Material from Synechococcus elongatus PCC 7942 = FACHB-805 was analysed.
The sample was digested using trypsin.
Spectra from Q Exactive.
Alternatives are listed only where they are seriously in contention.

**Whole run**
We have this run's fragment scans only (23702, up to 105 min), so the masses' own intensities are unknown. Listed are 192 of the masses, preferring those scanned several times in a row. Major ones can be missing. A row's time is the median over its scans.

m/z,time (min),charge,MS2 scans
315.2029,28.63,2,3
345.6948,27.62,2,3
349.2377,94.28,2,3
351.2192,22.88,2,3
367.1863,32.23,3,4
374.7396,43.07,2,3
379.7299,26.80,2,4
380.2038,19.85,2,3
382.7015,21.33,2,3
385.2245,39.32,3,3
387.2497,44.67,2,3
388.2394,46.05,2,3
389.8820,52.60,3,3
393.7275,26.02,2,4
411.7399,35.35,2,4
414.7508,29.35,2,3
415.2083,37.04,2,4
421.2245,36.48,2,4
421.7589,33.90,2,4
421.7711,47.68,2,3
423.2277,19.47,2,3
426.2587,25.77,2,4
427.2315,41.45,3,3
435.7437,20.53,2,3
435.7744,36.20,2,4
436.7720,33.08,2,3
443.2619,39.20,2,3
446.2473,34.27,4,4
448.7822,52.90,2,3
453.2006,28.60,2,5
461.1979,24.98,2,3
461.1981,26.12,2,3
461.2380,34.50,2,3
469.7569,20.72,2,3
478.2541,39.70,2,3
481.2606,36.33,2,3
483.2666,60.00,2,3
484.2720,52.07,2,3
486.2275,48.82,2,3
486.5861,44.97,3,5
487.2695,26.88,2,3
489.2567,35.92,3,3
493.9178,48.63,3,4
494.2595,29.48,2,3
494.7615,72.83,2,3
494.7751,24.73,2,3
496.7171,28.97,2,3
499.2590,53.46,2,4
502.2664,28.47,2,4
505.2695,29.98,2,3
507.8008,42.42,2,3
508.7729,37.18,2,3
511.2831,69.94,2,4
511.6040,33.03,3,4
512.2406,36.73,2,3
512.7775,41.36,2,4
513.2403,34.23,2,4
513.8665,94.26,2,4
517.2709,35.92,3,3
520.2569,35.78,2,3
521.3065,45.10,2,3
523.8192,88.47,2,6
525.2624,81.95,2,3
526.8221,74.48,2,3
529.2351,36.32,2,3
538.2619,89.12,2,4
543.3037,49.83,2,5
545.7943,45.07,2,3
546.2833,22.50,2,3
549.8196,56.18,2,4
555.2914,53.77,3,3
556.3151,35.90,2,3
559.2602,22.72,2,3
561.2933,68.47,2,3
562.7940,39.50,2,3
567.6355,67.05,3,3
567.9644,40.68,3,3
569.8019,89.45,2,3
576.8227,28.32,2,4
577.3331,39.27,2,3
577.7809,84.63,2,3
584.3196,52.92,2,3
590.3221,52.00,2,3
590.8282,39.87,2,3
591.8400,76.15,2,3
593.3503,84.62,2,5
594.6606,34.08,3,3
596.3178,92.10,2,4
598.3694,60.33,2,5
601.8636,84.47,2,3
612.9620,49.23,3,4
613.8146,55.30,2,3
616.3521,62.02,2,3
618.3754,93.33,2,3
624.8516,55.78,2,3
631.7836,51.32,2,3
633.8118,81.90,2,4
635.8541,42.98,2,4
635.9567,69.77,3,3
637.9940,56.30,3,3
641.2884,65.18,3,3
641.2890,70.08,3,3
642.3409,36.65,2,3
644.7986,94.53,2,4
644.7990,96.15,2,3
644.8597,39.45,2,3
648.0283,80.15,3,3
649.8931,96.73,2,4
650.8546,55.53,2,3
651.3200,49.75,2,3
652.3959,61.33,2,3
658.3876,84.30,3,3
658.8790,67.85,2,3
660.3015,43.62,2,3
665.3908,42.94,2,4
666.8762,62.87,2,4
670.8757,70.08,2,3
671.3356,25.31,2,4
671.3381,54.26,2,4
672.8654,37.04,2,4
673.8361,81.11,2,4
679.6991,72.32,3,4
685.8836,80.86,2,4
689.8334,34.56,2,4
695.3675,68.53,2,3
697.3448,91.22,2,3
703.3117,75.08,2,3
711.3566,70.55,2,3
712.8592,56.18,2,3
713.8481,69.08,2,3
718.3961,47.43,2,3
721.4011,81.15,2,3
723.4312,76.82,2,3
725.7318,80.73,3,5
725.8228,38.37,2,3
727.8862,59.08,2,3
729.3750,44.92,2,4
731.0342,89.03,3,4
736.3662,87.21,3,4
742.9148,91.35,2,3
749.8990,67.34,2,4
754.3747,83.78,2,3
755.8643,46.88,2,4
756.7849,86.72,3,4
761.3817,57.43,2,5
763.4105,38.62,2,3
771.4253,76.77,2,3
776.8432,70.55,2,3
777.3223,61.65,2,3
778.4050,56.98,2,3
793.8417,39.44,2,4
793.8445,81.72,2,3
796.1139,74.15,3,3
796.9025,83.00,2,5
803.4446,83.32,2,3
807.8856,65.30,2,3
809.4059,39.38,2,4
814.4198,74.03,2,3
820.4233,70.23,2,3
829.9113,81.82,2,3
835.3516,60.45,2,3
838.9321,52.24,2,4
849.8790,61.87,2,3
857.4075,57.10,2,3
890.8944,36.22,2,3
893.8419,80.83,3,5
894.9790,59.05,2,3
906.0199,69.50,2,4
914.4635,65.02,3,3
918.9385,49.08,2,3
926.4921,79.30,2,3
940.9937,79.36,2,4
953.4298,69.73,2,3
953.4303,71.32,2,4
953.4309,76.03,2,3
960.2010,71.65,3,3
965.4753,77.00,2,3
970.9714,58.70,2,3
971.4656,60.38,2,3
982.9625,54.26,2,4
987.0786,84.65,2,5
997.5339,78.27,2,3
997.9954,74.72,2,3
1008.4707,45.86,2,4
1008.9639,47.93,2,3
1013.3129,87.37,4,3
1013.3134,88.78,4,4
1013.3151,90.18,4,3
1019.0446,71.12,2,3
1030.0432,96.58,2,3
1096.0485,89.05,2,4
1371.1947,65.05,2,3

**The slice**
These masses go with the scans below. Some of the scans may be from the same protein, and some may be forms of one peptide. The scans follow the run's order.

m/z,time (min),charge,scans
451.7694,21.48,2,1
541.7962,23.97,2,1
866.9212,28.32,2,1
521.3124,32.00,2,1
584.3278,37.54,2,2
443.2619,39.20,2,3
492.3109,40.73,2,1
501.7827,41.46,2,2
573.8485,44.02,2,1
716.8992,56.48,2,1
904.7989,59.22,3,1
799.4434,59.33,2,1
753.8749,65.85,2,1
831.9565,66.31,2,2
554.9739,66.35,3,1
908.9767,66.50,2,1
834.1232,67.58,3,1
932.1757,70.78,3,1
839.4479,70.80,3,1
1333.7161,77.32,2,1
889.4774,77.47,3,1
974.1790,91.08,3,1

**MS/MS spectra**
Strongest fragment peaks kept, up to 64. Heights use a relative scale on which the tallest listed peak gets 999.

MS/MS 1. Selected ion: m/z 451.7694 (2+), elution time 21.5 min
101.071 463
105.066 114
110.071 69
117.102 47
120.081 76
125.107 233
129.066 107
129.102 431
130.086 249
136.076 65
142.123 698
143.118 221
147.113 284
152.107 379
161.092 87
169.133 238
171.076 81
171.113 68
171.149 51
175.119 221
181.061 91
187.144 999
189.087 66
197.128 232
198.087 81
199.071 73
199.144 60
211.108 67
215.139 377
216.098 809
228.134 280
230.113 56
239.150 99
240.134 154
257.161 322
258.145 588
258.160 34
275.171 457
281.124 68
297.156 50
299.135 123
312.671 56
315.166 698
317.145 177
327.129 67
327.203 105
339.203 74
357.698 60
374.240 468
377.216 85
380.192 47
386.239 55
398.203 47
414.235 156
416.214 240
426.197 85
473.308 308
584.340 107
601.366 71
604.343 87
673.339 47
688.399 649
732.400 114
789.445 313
Proposed peptide: LTSQVVQK
Certainty: 0.99
Fragment ions: {"Imm-Q": 101.071, "y(1)-H2O": 129.102, "y(1)-NH3": 130.086, "y(1)": 147.113, "a(2)": 187.144, "b(2)-H2O": 197.128, "b(2)": 215.139, "y(2)-H2O": 257.161, "y(2)-NH3": 258.145, "y(2)": 275.171, "SQV-H2O internal": 297.156, "TSQ-H2O internal": 299.135, "SQV internal": 315.166, "TSQ internal": 317.145, "QVV internal": 327.203, "y(3)": 374.240, "SQVV internal": 414.235, "TSQV internal": 416.214, "y(4)": 473.308, "y(5)-NH3": 584.340, "y(5)": 601.366, "y(6)": 688.399, "y(7)": 789.445}

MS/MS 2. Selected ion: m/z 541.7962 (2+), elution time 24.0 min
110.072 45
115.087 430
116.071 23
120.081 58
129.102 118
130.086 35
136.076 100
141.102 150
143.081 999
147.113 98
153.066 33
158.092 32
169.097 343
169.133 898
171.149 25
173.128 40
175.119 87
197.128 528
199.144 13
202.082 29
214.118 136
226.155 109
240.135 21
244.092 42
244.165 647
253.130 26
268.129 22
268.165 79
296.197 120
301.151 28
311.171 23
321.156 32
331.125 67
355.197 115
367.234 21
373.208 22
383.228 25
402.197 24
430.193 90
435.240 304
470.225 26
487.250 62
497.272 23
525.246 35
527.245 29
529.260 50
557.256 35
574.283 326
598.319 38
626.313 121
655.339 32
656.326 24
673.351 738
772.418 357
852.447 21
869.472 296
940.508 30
Proposed peptide: AAAPVVSNEPK
Certainty: 0.99
Fragment ions: {"a(2)": 115.087, "y(1)-H2O": 129.102, "y(1)-NH3": 130.086, "AP-CO internal": 141.102, "b(2)": 143.081, "y(1)": 147.113, "AP internal": 169.097, "PV-CO internal": 169.133, "VV-CO internal": 171.149, "PV internal": 197.128, "VV internal": 199.144, "SN internal": 202.082, "b(3)": 214.118, "y(2)-H2O": 226.155, "AAP internal": 240.135, "NE internal": 244.092, "y(2)": 244.165, "APV internal": 268.165, "PVV internal": 296.197, "VSN internal": 301.151, "b(4)": 311.171, "SNE internal": 331.125, "y(3)-H2O": 355.197, "APVV internal": 367.234, "y(3)": 373.208, "PVVS internal": 383.228, "VSNE internal": 430.193, "y(8)^2": 435.240, "y(4)-NH3": 470.225, "y(4)": 487.250, "y(10)-H2O^2": 497.272, "y(5)-NH3": 557.256, "y(5)": 574.283, "PVVSNE internal": 626.313, "y(6)-H2O": 655.339, "y(6)-NH3": 656.326, "y(6)": 673.351, "y(7)": 772.418, "y(8)-NH3": 852.447, "y(8)": 869.472, "y(9)": 940.508}

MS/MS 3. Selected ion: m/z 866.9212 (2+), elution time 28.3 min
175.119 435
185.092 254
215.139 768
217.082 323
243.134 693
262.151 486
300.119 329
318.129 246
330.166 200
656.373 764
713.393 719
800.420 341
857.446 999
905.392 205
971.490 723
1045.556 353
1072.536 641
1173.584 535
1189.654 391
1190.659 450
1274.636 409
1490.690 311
Proposed peptide: IESETTTNGSGPPTVSR
Certainty: 0.99
Fragment ions: {"y(1)": 175.119, "a(2)": 215.139, "ES internal": 217.082, "b(2)": 243.134, "y(2)": 262.151, "SET-H2O internal": 300.119, "SET internal": 318.129, "b(3)": 330.166, "y(6)": 656.373, "y(7)": 713.393, "y(8)": 800.420, "y(9)": 857.446, "y(10)": 971.490, "y(11)": 1072.536, "y(12)": 1173.584, "y(13)": 1274.636}

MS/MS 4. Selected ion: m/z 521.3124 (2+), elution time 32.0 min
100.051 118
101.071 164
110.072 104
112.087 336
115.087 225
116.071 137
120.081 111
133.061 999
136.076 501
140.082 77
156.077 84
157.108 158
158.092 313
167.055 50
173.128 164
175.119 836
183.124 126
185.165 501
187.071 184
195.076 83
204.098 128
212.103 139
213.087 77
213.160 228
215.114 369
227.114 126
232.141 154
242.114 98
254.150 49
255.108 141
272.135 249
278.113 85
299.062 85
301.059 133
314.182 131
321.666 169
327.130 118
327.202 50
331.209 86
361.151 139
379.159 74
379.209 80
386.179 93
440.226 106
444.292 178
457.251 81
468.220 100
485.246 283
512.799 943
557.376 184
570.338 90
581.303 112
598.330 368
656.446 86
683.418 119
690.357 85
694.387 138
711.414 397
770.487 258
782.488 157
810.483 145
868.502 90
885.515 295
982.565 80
Proposed peptide: RDNVILVGR
Certainty: 0.99
Fragment ions: {"Imm-R-NH3": 112.087, "y(1)-H2O": 157.108, "y(1)-NH3": 158.092, "y(1)": 175.119, "VI-CO internal": 185.165, "VI internal": 213.160, "y(2)-NH3": 215.114, "y(2)": 232.141, "b(2)-NH3": 255.108, "b(2)": 272.135, "y(3)-NH3": 314.182, "NVI internal": 327.202, "y(3)": 331.209, "b(3)": 386.179, "y(4)": 444.292, "a(4)": 457.251, "b(4)-NH3": 468.220, "b(4)": 485.246, "parent-NH3^2": 512.799, "y(5)": 557.376, "a(5)": 570.338, "b(5)-NH3": 581.303, "b(5)": 598.330, "y(6)": 656.446, "a(6)": 683.418, "b(6)-NH3": 694.387, "b(6)": 711.414, "y(7)": 770.487, "a(7)": 782.488, "b(7)": 810.483, "y(8)": 885.515}

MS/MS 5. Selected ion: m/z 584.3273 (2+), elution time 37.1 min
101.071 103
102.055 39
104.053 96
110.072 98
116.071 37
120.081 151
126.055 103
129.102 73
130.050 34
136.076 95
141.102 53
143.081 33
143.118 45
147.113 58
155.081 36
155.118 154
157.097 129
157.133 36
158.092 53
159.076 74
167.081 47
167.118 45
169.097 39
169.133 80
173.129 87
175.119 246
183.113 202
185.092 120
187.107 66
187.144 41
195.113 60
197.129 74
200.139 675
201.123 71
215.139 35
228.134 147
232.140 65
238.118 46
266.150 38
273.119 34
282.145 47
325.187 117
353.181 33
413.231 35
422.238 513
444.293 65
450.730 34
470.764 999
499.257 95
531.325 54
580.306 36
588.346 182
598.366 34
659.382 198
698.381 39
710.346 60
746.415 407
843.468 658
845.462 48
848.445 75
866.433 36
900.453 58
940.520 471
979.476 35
Proposed peptide: NLPPSAGGLVSR
Certainty: 0.99
Fragment ions: {"PS-CO internal": 157.097, "y(1)-NH3": 158.092, "SA internal": 159.076, "PS-H2O internal": 167.081, "PP-CO internal": 167.118, "VS-H2O internal": 169.097, "y(1)": 175.119, "PS internal": 185.092, "VS internal": 187.107, "PP internal": 195.113, "a(2)": 200.139, "b(2)": 228.134, "SAGG internal": 273.119, "PPS internal": 282.145, "b(3)": 325.187, "PPSA internal": 353.181, "y(9)-H2O^2": 413.231, "b(4)": 422.238, "y(10)^2": 470.764, "y(5)": 531.325, "b(6)": 580.306, "y(6)": 588.346, "y(7)": 659.382, "y(8)": 746.415, "y(9)": 843.468, "y(10)": 940.520}

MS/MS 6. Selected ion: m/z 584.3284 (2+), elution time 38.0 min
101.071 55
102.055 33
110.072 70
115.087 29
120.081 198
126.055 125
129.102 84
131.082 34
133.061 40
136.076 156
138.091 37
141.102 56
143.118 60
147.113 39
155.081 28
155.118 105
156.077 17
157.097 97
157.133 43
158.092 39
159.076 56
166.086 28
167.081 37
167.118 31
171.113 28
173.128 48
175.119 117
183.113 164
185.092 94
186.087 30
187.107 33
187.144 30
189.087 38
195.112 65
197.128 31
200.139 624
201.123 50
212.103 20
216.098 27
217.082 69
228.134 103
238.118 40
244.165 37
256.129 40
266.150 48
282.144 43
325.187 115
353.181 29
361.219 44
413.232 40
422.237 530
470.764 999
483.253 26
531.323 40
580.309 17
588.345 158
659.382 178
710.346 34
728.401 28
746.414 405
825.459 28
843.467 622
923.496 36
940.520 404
Same precursor as scan 5. Recurring here: that scan's y(1), y(5), y(6), y(7), y(8), y(9), y(10) and y(10)^2.
Proposed peptide: NLPPSAGGLVSR
Certainty: 0.99
Fragment ions: {"SA-CO internal": 131.082, "GL-CO internal": 143.118, "PS-CO internal": 157.097, "y(1)-NH3": 158.092, "SA internal": 159.076, "PS-H2O internal": 167.081, "PP-CO internal": 167.118, "GL internal": 171.113, "y(1)": 175.119, "PS internal": 185.092, "AGG internal": 186.087, "VS internal": 187.107, "PP internal": 195.112, "a(2)": 200.139, "SAG internal": 216.098, "b(2)": 228.134, "PSA-H2O internal": 238.118, "PSA internal": 256.129, "PPS internal": 282.144, "b(3)": 325.187, "PPSA internal": 353.181, "y(3)": 361.219, "y(9)-H2O^2": 413.232, "b(4)": 422.237, "y(10)^2": 470.764, "PSAGGL internal": 483.253, "y(5)": 531.323, "b(6)": 580.309, "y(6)": 588.345, "y(7)": 659.382, "y(8)-H2O": 728.401, "y(8)": 746.414, "y(9)-H2O": 825.459, "y(9)": 843.467, "y(10)-NH3": 923.496, "y(10)": 940.520}

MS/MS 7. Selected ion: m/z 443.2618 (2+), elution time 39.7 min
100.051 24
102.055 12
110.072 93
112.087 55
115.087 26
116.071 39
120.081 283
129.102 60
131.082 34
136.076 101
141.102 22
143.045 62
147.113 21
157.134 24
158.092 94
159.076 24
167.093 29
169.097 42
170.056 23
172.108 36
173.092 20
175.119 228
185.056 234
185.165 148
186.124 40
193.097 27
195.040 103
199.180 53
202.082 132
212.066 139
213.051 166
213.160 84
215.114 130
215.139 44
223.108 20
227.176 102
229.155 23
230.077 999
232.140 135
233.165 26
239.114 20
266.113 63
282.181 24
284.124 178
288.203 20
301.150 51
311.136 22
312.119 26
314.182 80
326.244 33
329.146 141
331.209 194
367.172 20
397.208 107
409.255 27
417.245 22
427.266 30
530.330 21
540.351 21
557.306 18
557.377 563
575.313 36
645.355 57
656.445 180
Compared with scan 4, the neutral mass is about 156.10 Da lighter. Recurring here: that scan's y(1), y(2), y(3), y(5) and y(6). Shifted by that mass: that scan's b(3) to 230.077 (b(2) here), b(4) to 329.146 (b(3) here).
Proposed peptide: DNVILVGR
Certainty: 0.98
Fragment ions: {"Imm-R-NH3": 112.087, "y(1)-NH3": 158.092, "y(1)": 175.119, "VI-CO internal": 185.165, "IL-CO internal": 199.180, "a(2)": 202.082, "b(2)-H2O": 212.066, "b(2)-NH3": 213.051, "VI internal": 213.160, "y(2)-NH3": 215.114, "IL internal": 227.176, "b(2)": 230.077, "y(2)": 232.140, "a(3)": 301.150, "b(3)-H2O": 311.136, "b(3)-NH3": 312.119, "y(3)-NH3": 314.182, "VIL internal": 326.244, "b(3)": 329.146, "y(3)": 331.209, "y(4)-NH3": 427.266, "y(5)-NH3": 540.351, "y(5)": 557.377, "y(6)": 656.445}

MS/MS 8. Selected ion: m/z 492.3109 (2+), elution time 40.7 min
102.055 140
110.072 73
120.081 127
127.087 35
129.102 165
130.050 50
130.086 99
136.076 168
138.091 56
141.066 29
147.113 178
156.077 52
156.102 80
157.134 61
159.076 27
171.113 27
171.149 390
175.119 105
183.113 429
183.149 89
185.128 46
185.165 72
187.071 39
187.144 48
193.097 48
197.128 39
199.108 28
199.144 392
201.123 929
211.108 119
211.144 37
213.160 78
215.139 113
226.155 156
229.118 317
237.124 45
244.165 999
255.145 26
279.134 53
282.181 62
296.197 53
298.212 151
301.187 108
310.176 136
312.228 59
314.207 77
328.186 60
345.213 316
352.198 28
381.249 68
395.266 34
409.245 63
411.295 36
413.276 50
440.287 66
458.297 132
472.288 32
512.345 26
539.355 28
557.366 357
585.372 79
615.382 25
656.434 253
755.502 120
Proposed peptide: EVVVVITPK
Certainty: 0.99
Fragment ions: {"a(1)": 102.055, "y(1)-H2O": 129.102, "y(1)-NH3": 130.086, "y(1)": 147.113, "TP-CO internal": 171.113, "VV-CO internal": 171.149, "VI-CO internal": 185.165, "IT-CO internal": 187.144, "IT-H2O internal": 197.128, "TP internal": 199.108, "VV internal": 199.144, "a(2)": 201.123, "b(2)-H2O": 211.108, "VI internal": 213.160, "IT internal": 215.139, "y(2)-H2O": 226.155, "b(2)": 229.118, "y(2)": 244.165, "VIT-H2O internal": 296.197, "VVV internal": 298.212, "b(3)-H2O": 310.176, "VVI internal": 312.228, "VIT internal": 314.207, "b(3)": 328.186, "y(3)": 345.213, "b(4)-H2O": 409.245, "VVVI internal": 411.295, "VVIT internal": 413.276, "y(4)-H2O": 440.287, "y(4)": 458.297, "y(5)-H2O": 539.355, "y(5)": 557.366, "y(6)": 656.434, "y(7)": 755.502}

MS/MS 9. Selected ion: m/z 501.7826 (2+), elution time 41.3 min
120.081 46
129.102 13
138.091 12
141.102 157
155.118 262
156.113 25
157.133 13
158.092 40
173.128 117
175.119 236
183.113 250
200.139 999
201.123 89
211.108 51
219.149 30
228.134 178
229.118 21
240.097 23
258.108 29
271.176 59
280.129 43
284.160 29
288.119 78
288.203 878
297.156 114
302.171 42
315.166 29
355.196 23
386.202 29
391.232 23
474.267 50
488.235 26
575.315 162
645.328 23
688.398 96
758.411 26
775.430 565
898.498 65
Proposed peptide: NISITADIR
Certainty: 0.99
Fragment ions: {"y(1)-NH3": 158.092, "IS-CO internal": 173.128, "y(1)": 175.119, "IS-H2O internal": 183.113, "a(2)": 200.139, "IS internal": 201.123, "b(2)-NH3": 211.108, "b(2)": 228.134, "DI internal": 229.118, "y(2)-NH3": 271.176, "SIT-H2O internal": 284.160, "TAD internal": 288.119, "y(2)": 288.203, "b(3)-H2O": 297.156, "SIT internal": 302.171, "b(3)": 315.166, "y(3)-NH3": 386.202, "y(4)": 474.267, "y(5)": 575.315, "y(6)": 688.398, "y(7)-NH3": 758.411, "y(7)": 775.430}

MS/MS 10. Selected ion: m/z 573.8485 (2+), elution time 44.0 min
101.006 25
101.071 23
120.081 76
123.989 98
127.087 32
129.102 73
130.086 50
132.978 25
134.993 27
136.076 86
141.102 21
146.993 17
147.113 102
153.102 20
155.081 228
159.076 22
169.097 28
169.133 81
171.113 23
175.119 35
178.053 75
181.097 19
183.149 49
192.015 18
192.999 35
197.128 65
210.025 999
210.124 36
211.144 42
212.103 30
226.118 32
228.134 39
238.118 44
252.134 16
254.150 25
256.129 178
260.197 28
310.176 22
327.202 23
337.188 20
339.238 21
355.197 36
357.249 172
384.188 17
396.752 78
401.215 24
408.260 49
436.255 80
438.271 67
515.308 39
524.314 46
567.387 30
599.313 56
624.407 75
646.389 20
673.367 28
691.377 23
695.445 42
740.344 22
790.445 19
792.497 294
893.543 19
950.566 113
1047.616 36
Proposed peptide: VPGTPAGPLPLK
Certainty: 0.99
Fragment ions: {"y(1)-H2O": 129.102, "y(1)-NH3": 130.086, "y(1)": 147.113, "a(2)": 169.133, "b(2)": 197.128, "PAG internal": 226.118, "PGT-H2O internal": 238.118, "b(3)": 254.150, "PGT internal": 256.129, "y(2)": 260.197, "a(4)": 327.202, "b(4)-H2O": 337.188, "y(3)-H2O": 339.238, "b(4)": 355.197, "y(3)": 357.249, "y(8)^2": 396.752, "PAGPL internal": 436.255, "y(9)-H2O^2": 438.271, "y(11)-H2O^2": 515.308, "y(11)^2": 524.314, "y(5)": 567.387, "y(6)": 624.407, "y(7)": 695.445, "b(9)": 790.445, "y(8)": 792.497, "y(9)": 893.543, "y(10)": 950.566, "y(11)": 1047.616}

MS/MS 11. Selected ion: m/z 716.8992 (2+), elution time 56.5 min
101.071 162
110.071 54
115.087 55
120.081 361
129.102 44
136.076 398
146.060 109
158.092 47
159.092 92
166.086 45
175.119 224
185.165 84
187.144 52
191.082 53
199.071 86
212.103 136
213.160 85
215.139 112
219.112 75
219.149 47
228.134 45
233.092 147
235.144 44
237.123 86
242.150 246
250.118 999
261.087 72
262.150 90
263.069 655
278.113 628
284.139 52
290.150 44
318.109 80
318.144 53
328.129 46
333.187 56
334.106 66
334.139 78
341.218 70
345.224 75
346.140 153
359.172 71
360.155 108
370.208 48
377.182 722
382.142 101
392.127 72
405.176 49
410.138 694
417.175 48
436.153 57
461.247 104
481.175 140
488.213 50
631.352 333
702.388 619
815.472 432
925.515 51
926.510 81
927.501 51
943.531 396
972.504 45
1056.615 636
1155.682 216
Proposed peptide: NYVLQIAGLQASR
Certainty: 0.99
Fragment ions: {"Imm-Q": 101.071, "Imm-Y": 136.076, "y(1)-NH3": 158.092, "y(1)": 175.119, "VL-CO internal": 185.165, "VL internal": 213.160, "LQ internal": 242.150, "a(2)": 250.118, "b(2)-NH3": 261.087, "y(2)": 262.150, "b(2)": 278.113, "y(3)": 333.187, "VLQ internal": 341.218, "b(3)-H2O": 359.172, "b(3)-NH3": 360.155, "QIAG internal": 370.208, "b(3)": 377.182, "y(4)": 461.247, "y(6)": 631.352, "y(7)": 702.388, "y(8)": 815.472, "y(9)-H2O": 925.515, "y(9)-NH3": 926.510, "y(9)": 943.531, "y(10)": 1056.615, "y(11)": 1155.682}

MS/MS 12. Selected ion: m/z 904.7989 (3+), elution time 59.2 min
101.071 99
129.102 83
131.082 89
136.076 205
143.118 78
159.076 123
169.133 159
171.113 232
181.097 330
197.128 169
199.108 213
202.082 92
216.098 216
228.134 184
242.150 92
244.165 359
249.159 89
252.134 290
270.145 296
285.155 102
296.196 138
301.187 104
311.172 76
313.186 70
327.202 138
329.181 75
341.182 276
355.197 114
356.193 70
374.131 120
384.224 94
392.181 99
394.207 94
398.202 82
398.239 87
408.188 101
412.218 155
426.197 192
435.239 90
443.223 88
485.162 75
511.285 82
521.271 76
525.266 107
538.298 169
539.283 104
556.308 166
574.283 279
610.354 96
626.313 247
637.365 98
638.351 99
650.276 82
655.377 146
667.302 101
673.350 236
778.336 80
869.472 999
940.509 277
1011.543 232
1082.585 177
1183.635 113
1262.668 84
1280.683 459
Relative to scan 2, this peptide measures about 1629.80 Da heavier. The peaks in common include that scan's y(2), y(5), y(6), y(8), y(8)^2 and y(9).
Proposed peptide: SAGLNLVYLDSNGQPTAAAPVVSNEPK
Certainty: 0.99
Fragment ions: {"Imm-Q": 101.071, "y(1)-H2O": 129.102, "a(2)": 131.082, "Imm-Y": 136.076, "GL-CO internal": 143.118, "b(2)": 159.076, "PV-CO internal": 169.133, "GL internal": 171.113, "PT-H2O internal": 181.097, "PV internal": 197.128, "PT internal": 199.108, "SN internal": 202.082, "b(3)": 216.098, "LN internal": 228.134, "AGL internal": 242.150, "y(2)": 244.165, "PTA-H2O internal": 252.134, "PTA internal": 270.145, "GLN internal": 285.155, "PVV internal": 296.196, "a(4)": 301.187, "b(4)-H2O": 311.172, "NLV internal": 327.202, "b(4)": 329.181, "PTAA internal": 341.182, "y(3)-H2O": 355.197, "AGLN internal": 356.193, "DSNG internal": 374.131, "YLD internal": 392.181, "QPTA internal": 398.202, "GLNL internal": 398.239, "PTAAA internal": 412.218, "b(5)-NH3": 426.197, "y(8)^2": 435.239, "b(5)": 443.223, "b(6)-H2O": 538.298, "b(6)-NH3": 539.283, "b(6)": 556.308, "y(5)": 574.283, "PVVSNE internal": 626.313, "b(7)-H2O": 637.365, "b(7)-NH3": 638.351, "b(7)": 655.377, "y(6)": 673.350, "y(8)": 869.472, "y(9)": 940.509, "y(10)": 1011.543, "y(11)": 1082.585, "y(12)": 1183.635, "y(13)-H2O": 1262.668, "y(13)": 1280.683}

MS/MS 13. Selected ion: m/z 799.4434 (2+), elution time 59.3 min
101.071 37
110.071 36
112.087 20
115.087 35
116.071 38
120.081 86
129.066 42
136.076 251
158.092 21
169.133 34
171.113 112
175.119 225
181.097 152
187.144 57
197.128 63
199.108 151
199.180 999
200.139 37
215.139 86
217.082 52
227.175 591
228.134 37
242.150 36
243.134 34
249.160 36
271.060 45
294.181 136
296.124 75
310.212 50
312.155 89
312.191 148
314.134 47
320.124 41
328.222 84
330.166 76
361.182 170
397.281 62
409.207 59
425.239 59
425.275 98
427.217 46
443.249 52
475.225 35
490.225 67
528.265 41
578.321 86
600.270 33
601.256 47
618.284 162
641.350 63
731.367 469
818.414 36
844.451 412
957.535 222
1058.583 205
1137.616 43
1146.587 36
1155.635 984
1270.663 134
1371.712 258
Proposed peptide: LLTDPTLIIQEGER
Certainty: 0.99
Fragment ions: {"Imm-Q": 101.071, "Imm-R-NH3": 112.087, "y(1)-NH3": 158.092, "PT-CO internal": 171.113, "y(1)": 175.119, "PT-H2O internal": 181.097, "LT-CO internal": 187.144, "LT-H2O internal": 197.128, "PT internal": 199.108, "a(2)": 199.180, "LT internal": 215.139, "TD internal": 217.082, "b(2)": 227.175, "IQ internal": 242.150, "PTL-H2O internal": 294.181, "TDP-H2O internal": 296.124, "b(3)-H2O": 310.212, "LTD-H2O internal": 312.155, "PTL internal": 312.191, "TDP internal": 314.134, "b(3)": 328.222, "LTD internal": 330.166, "y(3)": 361.182, "b(4)-H2O": 425.239, "PTLI internal": 425.275, "LTDP internal": 427.217, "b(4)": 443.249, "y(4)": 490.225, "y(10)^2": 578.321, "y(5)-H2O": 600.270, "y(5)-NH3": 601.256, "y(5)": 618.284, "b(6)": 641.350, "y(6)": 731.367, "y(7)": 844.451, "y(8)": 957.535, "y(9)": 1058.583, "y(10)-H2O": 1137.616, "y(10)": 1155.635, "y(11)": 1270.663, "y(12)": 1371.712}

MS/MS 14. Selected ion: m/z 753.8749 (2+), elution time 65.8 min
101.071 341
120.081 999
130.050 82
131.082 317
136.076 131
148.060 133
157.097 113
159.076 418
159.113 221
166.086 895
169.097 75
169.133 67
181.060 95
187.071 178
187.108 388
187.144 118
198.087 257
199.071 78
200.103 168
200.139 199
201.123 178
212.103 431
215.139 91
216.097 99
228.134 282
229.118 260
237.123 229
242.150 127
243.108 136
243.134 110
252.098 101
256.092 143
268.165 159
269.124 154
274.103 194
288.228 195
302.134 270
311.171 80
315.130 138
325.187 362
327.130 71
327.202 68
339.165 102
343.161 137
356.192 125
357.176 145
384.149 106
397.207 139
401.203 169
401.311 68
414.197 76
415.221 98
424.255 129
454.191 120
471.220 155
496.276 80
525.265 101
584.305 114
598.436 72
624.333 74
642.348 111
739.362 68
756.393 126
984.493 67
Proposed peptide: VSVDLQNIDAQSAF
Certainty: 0.99
Fragment ions: {"Imm-Q": 101.071, "Imm-F": 120.081, "a(2)": 159.113, "y(1)": 166.086, "b(2)-H2O": 169.097, "b(2)": 187.108, "y(2)": 237.123, "b(3)-H2O": 268.165, "SVD internal": 302.134, "DAQ internal": 315.130, "NID internal": 343.161, "LQN internal": 356.192, "DLQ internal": 357.176, "b(4)": 401.203, "NIDA internal": 414.197, "SVDL internal": 415.221, "DLQN internal": 471.220, "b(5)-H2O": 496.276, "b(6)-H2O": 624.333, "b(6)": 642.348, "b(7)-NH3": 739.362, "b(7)": 756.393, "b(9)": 984.493}

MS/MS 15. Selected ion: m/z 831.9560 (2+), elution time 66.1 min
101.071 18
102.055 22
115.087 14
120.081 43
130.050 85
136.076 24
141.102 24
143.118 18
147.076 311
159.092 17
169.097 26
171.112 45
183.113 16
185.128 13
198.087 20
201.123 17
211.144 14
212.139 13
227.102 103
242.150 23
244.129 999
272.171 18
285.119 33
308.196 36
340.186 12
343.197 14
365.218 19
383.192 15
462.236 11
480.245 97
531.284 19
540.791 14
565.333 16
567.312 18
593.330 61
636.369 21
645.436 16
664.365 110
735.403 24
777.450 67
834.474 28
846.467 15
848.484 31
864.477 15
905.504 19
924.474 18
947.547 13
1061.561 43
Proposed peptide: AVAPPLGDIAISNTVPQ
Certainty: 0.80
Alternatives: anything else (0.20)
Fragment ions: {"Imm-Q": 101.071, "y(1)-NH3": 130.050, "AP-CO internal": 141.102, "a(2)": 143.118, "y(1)": 147.076, "AP internal": 169.097, "b(2)": 171.112, "IS-H2O internal": 183.113, "IA internal": 185.128, "IS internal": 201.123, "PL internal": 211.144, "y(2)-NH3": 227.102, "b(3)": 242.150, "y(2)": 244.129, "PPL internal": 308.196, "y(3)": 343.197, "VAPP internal": 365.218, "PLGD internal": 383.192, "PPLGD internal": 480.245, "PLGDIA internal": 567.312, "PPLGDI internal": 593.330, "b(9)": 834.474, "b(10)": 905.504}

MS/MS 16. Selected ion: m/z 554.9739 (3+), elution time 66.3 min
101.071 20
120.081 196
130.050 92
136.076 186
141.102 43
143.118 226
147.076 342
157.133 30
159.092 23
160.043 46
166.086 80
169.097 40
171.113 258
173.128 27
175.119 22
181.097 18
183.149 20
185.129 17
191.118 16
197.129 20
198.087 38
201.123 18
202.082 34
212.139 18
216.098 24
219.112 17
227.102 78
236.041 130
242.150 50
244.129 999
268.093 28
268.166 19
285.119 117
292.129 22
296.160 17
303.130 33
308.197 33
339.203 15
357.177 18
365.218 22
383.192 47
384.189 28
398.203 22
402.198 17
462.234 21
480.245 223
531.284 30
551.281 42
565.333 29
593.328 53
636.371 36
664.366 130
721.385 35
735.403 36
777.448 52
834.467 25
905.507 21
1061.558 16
Proposed peptide: AVAPPLGDIAISNTVPQ
Certainty: 0.98
Fragment ions: {"Imm-Q": 101.071, "y(1)-NH3": 130.050, "AP-CO internal": 141.102, "a(2)": 143.118, "y(1)": 147.076, "IA-CO internal": 157.133, "AP internal": 169.097, "b(2)": 171.113, "IS-CO internal": 173.128, "IA internal": 185.129, "VP internal": 197.129, "NT-H2O internal": 198.087, "IS internal": 201.123, "SN internal": 202.082, "NT internal": 216.098, "y(2)-NH3": 227.102, "b(3)": 242.150, "y(2)": 244.129, "VAP internal": 268.166, "SNT-H2O internal": 285.119, "SNT internal": 303.130, "PPL internal": 308.197, "b(4)": 339.203, "GDIA internal": 357.177, "VAPP internal": 365.218, "PLGD internal": 383.192, "SNTV internal": 402.198, "PPLGD internal": 480.245, "PPLGDI internal": 593.328, "b(8)": 721.385, "b(9)": 834.467, "b(10)": 905.507}

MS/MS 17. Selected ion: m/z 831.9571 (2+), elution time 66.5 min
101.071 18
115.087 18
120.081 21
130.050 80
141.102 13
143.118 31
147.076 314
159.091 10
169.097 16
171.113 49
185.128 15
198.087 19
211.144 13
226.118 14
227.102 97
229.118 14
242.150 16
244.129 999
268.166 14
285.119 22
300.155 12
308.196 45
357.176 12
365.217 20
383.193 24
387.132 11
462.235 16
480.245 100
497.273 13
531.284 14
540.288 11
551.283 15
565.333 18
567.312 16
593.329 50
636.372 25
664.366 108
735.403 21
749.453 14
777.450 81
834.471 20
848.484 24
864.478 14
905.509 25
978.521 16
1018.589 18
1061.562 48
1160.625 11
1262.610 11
The same neutral mass as scan 16, at another charge and at about the same time. The peaks in common include that scan's b(2), b(3), b(9), b(10), y(1) and y(2).
Proposed peptide: AVAPPLGDIAISNTVPQ
Certainty: 0.90
Fragment ions: {"Imm-Q": 101.071, "y(1)-NH3": 130.050, "AP-CO internal": 141.102, "a(2)": 143.118, "y(1)": 147.076, "AP internal": 169.097, "b(2)": 171.113, "IA internal": 185.128, "PL internal": 211.144, "y(2)-H2O": 226.118, "y(2)-NH3": 227.102, "DI internal": 229.118, "b(3)": 242.150, "y(2)": 244.129, "VAP internal": 268.166, "DIA internal": 300.155, "PPL internal": 308.196, "GDIA internal": 357.176, "VAPP internal": 365.217, "PLGD internal": 383.193, "PPLGD internal": 480.245, "PLGDIA internal": 567.312, "PPLGDI internal": 593.329, "b(9)": 834.471, "b(10)": 905.509, "b(11)": 1018.589}

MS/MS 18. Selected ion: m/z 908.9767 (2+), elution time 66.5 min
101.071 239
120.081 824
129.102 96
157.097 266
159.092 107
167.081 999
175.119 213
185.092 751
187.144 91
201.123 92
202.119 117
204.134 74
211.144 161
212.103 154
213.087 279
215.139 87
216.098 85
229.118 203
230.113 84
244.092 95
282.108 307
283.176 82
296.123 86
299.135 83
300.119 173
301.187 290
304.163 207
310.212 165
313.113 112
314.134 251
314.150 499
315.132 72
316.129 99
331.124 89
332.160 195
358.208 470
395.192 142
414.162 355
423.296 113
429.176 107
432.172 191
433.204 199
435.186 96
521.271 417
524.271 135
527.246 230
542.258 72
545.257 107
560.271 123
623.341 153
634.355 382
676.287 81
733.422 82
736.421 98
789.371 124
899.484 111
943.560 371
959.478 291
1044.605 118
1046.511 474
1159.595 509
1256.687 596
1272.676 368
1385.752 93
Proposed peptide: DSQTLILSGIIQDEER
Certainty: 0.90
Fragment ions: {"Imm-Q": 101.071, "y(1)": 175.119, "y(2)": 304.163, "b(3)-H2O": 313.113, "b(3)": 331.124, "b(4)-H2O": 414.162, "b(4)": 432.172, "y(3)": 433.204, "b(5)-H2O": 527.246, "b(5)": 545.257, "y(5)": 676.287, "y(6)": 789.371, "y(8)": 959.478, "y(9)": 1046.511, "y(10)": 1159.595, "y(11)": 1272.676, "y(12)": 1385.752}

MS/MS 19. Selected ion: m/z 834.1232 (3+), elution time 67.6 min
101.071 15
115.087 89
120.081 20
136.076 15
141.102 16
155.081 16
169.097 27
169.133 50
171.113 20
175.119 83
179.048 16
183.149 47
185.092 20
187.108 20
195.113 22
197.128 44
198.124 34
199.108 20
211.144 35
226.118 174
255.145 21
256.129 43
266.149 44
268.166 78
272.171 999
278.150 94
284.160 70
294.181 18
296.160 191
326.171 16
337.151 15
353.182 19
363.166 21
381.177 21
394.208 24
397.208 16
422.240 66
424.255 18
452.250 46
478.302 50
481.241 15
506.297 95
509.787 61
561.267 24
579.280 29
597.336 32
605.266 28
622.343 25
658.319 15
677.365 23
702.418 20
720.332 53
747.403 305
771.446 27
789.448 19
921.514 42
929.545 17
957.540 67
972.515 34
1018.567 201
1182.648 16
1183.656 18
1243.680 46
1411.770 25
Proposed peptide: QATPPTPIPVSPAPQPPVQPLDPR
Certainty: 0.90
Fragment ions: {"a(1)": 101.071, "PA-CO internal": 141.102, "PA internal": 169.097, "PV-CO internal": 169.133, "TP-CO internal": 171.113, "y(1)": 175.119, "PI-CO internal": 183.149, "SP internal": 185.092, "VS internal": 187.108, "PP internal": 195.113, "PV internal": 197.128, "PQ-CO internal": 198.124, "TP internal": 199.108, "PI internal": 211.144, "PQ internal": 226.118, "y(2)-NH3": 255.145, "SPA internal": 256.129, "PAP internal": 266.149, "y(2)": 272.171, "TPP-H2O internal": 278.150, "PVS internal": 284.160, "PPV internal": 294.181, "TPP internal": 296.160, "PLD internal": 326.171, "SPAP internal": 353.182, "b(4)-NH3": 381.177, "PAPQ internal": 394.208, "TPPT internal": 397.208, "QPPV internal": 422.240, "PVSPA internal": 452.250, "PPTPI internal": 506.297, "y(9)^2": 509.787, "b(6)-NH3": 579.280, "y(5)": 597.336, "y(11)^2": 622.343, "y(8)": 921.514, "y(9)": 1018.567, "y(11)": 1243.680, "y(13)": 1411.770}

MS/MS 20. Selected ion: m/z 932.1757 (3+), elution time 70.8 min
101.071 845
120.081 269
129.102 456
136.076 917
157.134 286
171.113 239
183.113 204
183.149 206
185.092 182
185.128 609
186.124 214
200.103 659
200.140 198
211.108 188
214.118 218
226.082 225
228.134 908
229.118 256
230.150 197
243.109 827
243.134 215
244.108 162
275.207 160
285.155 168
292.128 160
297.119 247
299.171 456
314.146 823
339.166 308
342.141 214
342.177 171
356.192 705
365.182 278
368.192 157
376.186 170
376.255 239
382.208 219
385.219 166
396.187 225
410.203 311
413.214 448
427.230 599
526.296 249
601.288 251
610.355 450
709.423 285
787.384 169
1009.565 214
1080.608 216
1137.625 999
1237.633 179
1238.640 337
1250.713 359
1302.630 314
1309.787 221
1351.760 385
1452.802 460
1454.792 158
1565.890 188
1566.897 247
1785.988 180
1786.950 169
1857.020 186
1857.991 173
Proposed peptide: LNQAVAQNVAGYLTTLGANSVVSFTKK
Certainty: 0.99
Fragment ions: {"Imm-Q": 101.071, "Imm-F": 120.081, "y(1)-H2O": 129.102, "Imm-Y": 136.076, "AV internal": 171.113, "NV-CO internal": 186.124, "QA internal": 200.103, "a(2)": 200.140, "b(2)-NH3": 211.108, "NV internal": 214.118, "b(2)": 228.134, "TK internal": 230.150, "NQ internal": 243.109, "y(2)": 275.207, "NVA internal": 285.155, "AGY internal": 292.128, "QAV internal": 299.171, "NQA internal": 314.146, "b(3)-NH3": 339.166, "QNV internal": 342.177, "b(3)": 356.192, "y(3)": 376.255, "b(4)-NH3": 410.203, "NQAV internal": 413.214, "b(4)": 427.230, "b(5)": 526.296, "y(5)": 610.355, "y(6)": 709.423, "y(9)": 1009.565, "y(10)": 1080.608, "y(11)": 1137.625, "y(12)": 1250.713, "y(13)": 1351.760, "y(14)": 1452.802, "y(15)": 1565.890, "y(15) iso1": 1566.897, "y(17)": 1785.988, "y(18)": 1857.020}

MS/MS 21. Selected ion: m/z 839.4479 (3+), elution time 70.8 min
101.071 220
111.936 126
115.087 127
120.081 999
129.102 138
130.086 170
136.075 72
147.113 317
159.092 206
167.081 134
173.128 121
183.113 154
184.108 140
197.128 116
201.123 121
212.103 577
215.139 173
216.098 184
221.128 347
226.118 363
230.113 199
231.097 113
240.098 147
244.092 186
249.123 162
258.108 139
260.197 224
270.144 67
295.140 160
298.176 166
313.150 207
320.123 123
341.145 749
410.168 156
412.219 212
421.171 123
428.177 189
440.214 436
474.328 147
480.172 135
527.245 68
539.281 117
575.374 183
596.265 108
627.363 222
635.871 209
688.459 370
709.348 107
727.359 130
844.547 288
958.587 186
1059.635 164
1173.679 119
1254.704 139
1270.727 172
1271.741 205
Proposed peptide: ISSPQDVVTFGDPNTNGVLTTLIK
Certainty: 0.99
Fragment ions: {"Imm-Q": 101.071, "Imm-F": 120.081, "y(1)-H2O": 129.102, "y(1)-NH3": 130.086, "y(1)": 147.113, "a(2)": 173.128, "b(2)-H2O": 183.113, "b(2)": 201.123, "y(2)": 260.197, "b(3)-H2O": 270.144, "SPQ-H2O internal": 295.140, "SPQ internal": 313.150, "FGD internal": 320.123, "PQD internal": 341.145, "TFGD internal": 421.171, "SPQD internal": 428.177, "PQDV internal": 440.214, "y(4)": 474.328, "PQDVV internal": 539.281, "y(5)": 575.374, "y(12)-NH3^2": 627.363, "y(12)^2": 635.871, "y(6)": 688.459, "b(7)-H2O": 709.348, "b(7)": 727.359, "y(8)": 844.547, "y(9)": 958.587, "y(10)": 1059.635, "y(11)": 1173.679, "y(12)": 1270.727, "y(12) iso1": 1271.741}

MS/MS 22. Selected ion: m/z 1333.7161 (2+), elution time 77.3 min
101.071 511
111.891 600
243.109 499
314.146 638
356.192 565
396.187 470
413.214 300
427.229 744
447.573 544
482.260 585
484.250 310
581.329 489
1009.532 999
Compared with scan 20, the neutral mass is about 128.09 Da lighter. The peaks in common include scan 20's b(3) and b(4). Moved by the same mass: that scan's y(5) to 482.260 (y(4) here), y(6) to 581.329 (y(5) here).
Proposed peptide: LNQAVAQNVAGYLTTLGANSVVSFTK
Certainty: 0.60
Alternatives: anything else (0.40)
Fragment ions: {"Imm-Q": 101.071, "NQ internal": 243.109, "NQA internal": 314.146, "b(3)": 356.192, "NQAV internal": 413.214, "b(4)": 427.229, "y(4)": 482.260, "y(5)": 581.329, "b(10)": 1009.532}

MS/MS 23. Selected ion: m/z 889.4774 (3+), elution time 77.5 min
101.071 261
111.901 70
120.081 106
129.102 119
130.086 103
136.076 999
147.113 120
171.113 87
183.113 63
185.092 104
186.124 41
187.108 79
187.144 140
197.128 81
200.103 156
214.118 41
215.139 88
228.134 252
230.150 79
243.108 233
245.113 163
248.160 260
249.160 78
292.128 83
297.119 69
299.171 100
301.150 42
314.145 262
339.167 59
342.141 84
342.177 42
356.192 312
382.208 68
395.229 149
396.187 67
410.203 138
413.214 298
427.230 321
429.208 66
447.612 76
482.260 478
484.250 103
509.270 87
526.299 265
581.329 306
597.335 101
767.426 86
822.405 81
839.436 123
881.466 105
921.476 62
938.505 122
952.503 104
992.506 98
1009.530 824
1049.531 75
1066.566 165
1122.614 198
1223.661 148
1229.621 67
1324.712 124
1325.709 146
Compared with scan 20, the neutral mass is about 128.09 Da lighter. The peaks in common include scan 20's b(2), b(3), b(4) and b(5). Shifted by that mass: that scan's y(2) to 147.113 (y(1) here), y(3) to 248.160 (y(2) here), y(5) to 482.260 (y(4) here), y(6) to 581.329 (y(5) here), y(9) to 881.466 (y(8) here).
Proposed peptide: LNQAVAQNVAGYLTTLGANSVVSFTK
Certainty: 0.99
Fragment ions: {"Imm-Q": 101.071, "Imm-F": 120.081, "y(1)-H2O": 129.102, "y(1)-NH3": 130.086, "Imm-Y": 136.076, "y(1)": 147.113, "AV internal": 171.113, "NV-CO internal": 186.124, "SV internal": 187.108, "LT-CO internal": 187.144, "LT-H2O internal": 197.128, "QA internal": 200.103, "NV internal": 214.118, "LT internal": 215.139, "b(2)": 228.134, "y(2)-H2O": 230.150, "NQ internal": 243.108, "y(2)": 248.160, "AGY internal": 292.128, "QAV internal": 299.171, "NSV internal": 301.150, "NQA internal": 314.145, "b(3)-NH3": 339.167, "QNV internal": 342.177, "b(3)": 356.192, "y(3)": 395.229, "b(4)-NH3": 410.203, "NQAV internal": 413.214, "b(4)": 427.230, "y(4)": 482.260, "b(5)-NH3": 509.270, "b(5)": 526.299, "y(5)": 581.329, "b(6)": 597.335, "y(7)": 767.426, "b(8)-NH3": 822.405, "b(8)": 839.436, "y(8)": 881.466, "b(9)-NH3": 921.476, "b(9)": 938.505, "y(9)": 952.503, "b(10)-NH3": 992.506, "b(11)-NH3": 1049.531, "b(11)": 1066.566, "y(11)": 1122.614, "y(12)": 1223.661, "b(12)": 1229.621, "y(13)": 1324.712, "y(13) iso1": 1325.709}

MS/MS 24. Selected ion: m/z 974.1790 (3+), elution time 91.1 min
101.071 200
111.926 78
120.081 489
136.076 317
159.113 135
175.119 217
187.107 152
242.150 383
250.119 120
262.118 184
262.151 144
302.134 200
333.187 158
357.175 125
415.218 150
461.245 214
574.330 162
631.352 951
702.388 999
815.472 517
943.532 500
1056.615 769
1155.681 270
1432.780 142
Against scan 11, this peptide measures about 1487.73 Da heavier. The peaks in common include that scan's y(3), y(4), y(6), y(7), y(8), y(9), y(10) and y(11).
Proposed peptide: VSVDLQNIDAQSAFNYVLQIAGLQASR
Certainty: 0.99
Fragment ions: {"Imm-Q": 101.071, "Imm-F": 120.081, "Imm-Y": 136.076, "a(2)": 159.113, "y(1)": 175.119, "b(2)": 187.107, "LQ internal": 242.150, "FN internal": 262.118, "y(2)": 262.151, "SVD internal": 302.134, "y(3)": 333.187, "DLQ internal": 357.175, "SVDL internal": 415.218, "y(4)": 461.245, "y(5)": 574.330, "y(6)": 631.352, "y(7)": 702.388, "y(8)": 815.472, "y(9)": 943.532, "y(10)": 1056.615, "y(11)": 1155.681, "y(13)": 1432.780}

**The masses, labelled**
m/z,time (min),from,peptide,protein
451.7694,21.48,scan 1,LTSQVVQK,General secretion pathway protein D (Q31KD9)
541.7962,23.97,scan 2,AAAPVVSNEPK,General secretion pathway protein D (Q31KD9)
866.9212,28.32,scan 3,IESETTTNGSGPPTVSR,General secretion pathway protein D (Q31KD9)
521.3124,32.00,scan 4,RDNVILVGR,General secretion pathway protein D (Q31KD9)
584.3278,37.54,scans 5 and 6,NLPPSAGGLVSR,General secretion pathway protein D (Q31KD9)
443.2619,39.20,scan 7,DNVILVGR,General secretion pathway protein D (Q31KD9)
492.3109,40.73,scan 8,EVVVVITPK,General secretion pathway protein D (Q31KD9)
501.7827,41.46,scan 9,NISITADIR,General secretion pathway protein D (Q31KD9)
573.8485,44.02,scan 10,VPGTPAGPLPLK,General secretion pathway protein D (Q31KD9)
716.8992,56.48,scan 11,NYVLQIAGLQASR,General secretion pathway protein D (Q31KD9)
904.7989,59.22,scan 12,SAGLNLVYLDSNGQPTAAAPVVSNEPK,General secretion pathway protein D (Q31KD9)
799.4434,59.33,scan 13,LLTDPTLIIQEGER,General secretion pathway protein D (Q31KD9)
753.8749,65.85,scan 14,VSVDLQNIDAQSAF,General secretion pathway protein D (Q31KD9)
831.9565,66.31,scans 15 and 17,AVAPPLGDIAISNTVPQ,General secretion pathway protein D (Q31KD9)
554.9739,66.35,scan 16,AVAPPLGDIAISNTVPQ,General secretion pathway protein D (Q31KD9)
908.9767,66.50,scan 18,DSQTLILSGIIQDEER,General secretion pathway protein D (Q31KD9)
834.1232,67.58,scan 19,QATPPTPIPVSPAPQPPVQPLDPR,General secretion pathway protein D (Q31KD9)
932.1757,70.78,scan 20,LNQAVAQNVAGYLTTLGANSVVSFTKK,General secretion pathway protein D (Q31KD9)
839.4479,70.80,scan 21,ISSPQDVVTFGDPNTNGVLTTLIK,General secretion pathway protein D (Q31KD9)
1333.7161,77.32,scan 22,LNQAVAQNVAGYLTTLGANSVVSFTK (uncertain),"General secretion pathway protein D (Q31KD9), if the peptide is right"
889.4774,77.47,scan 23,LNQAVAQNVAGYLTTLGANSVVSFTK,General secretion pathway protein D (Q31KD9)
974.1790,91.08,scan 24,VSVDLQNIDAQSAFNYVLQIAGLQASR,General secretion pathway protein D (Q31KD9)

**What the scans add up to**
- Scans 1, 2, 3, 4, 5, 6, 7, 8, 9, 10, 11, 12, 13, 14, 16, 17, 18, 19, 20, 21, 23 and 24: 20 peptides of General secretion pathway protein D (Synpcc7942_2450, Q31KD9). These scans cover residues 181-204, 225-241, 273-347, 351-377, 424-444, 571-584, 589-613, 645-668, 681-696 and 726-734 of its 771 residues. Scans 15 and 22 may belong here too.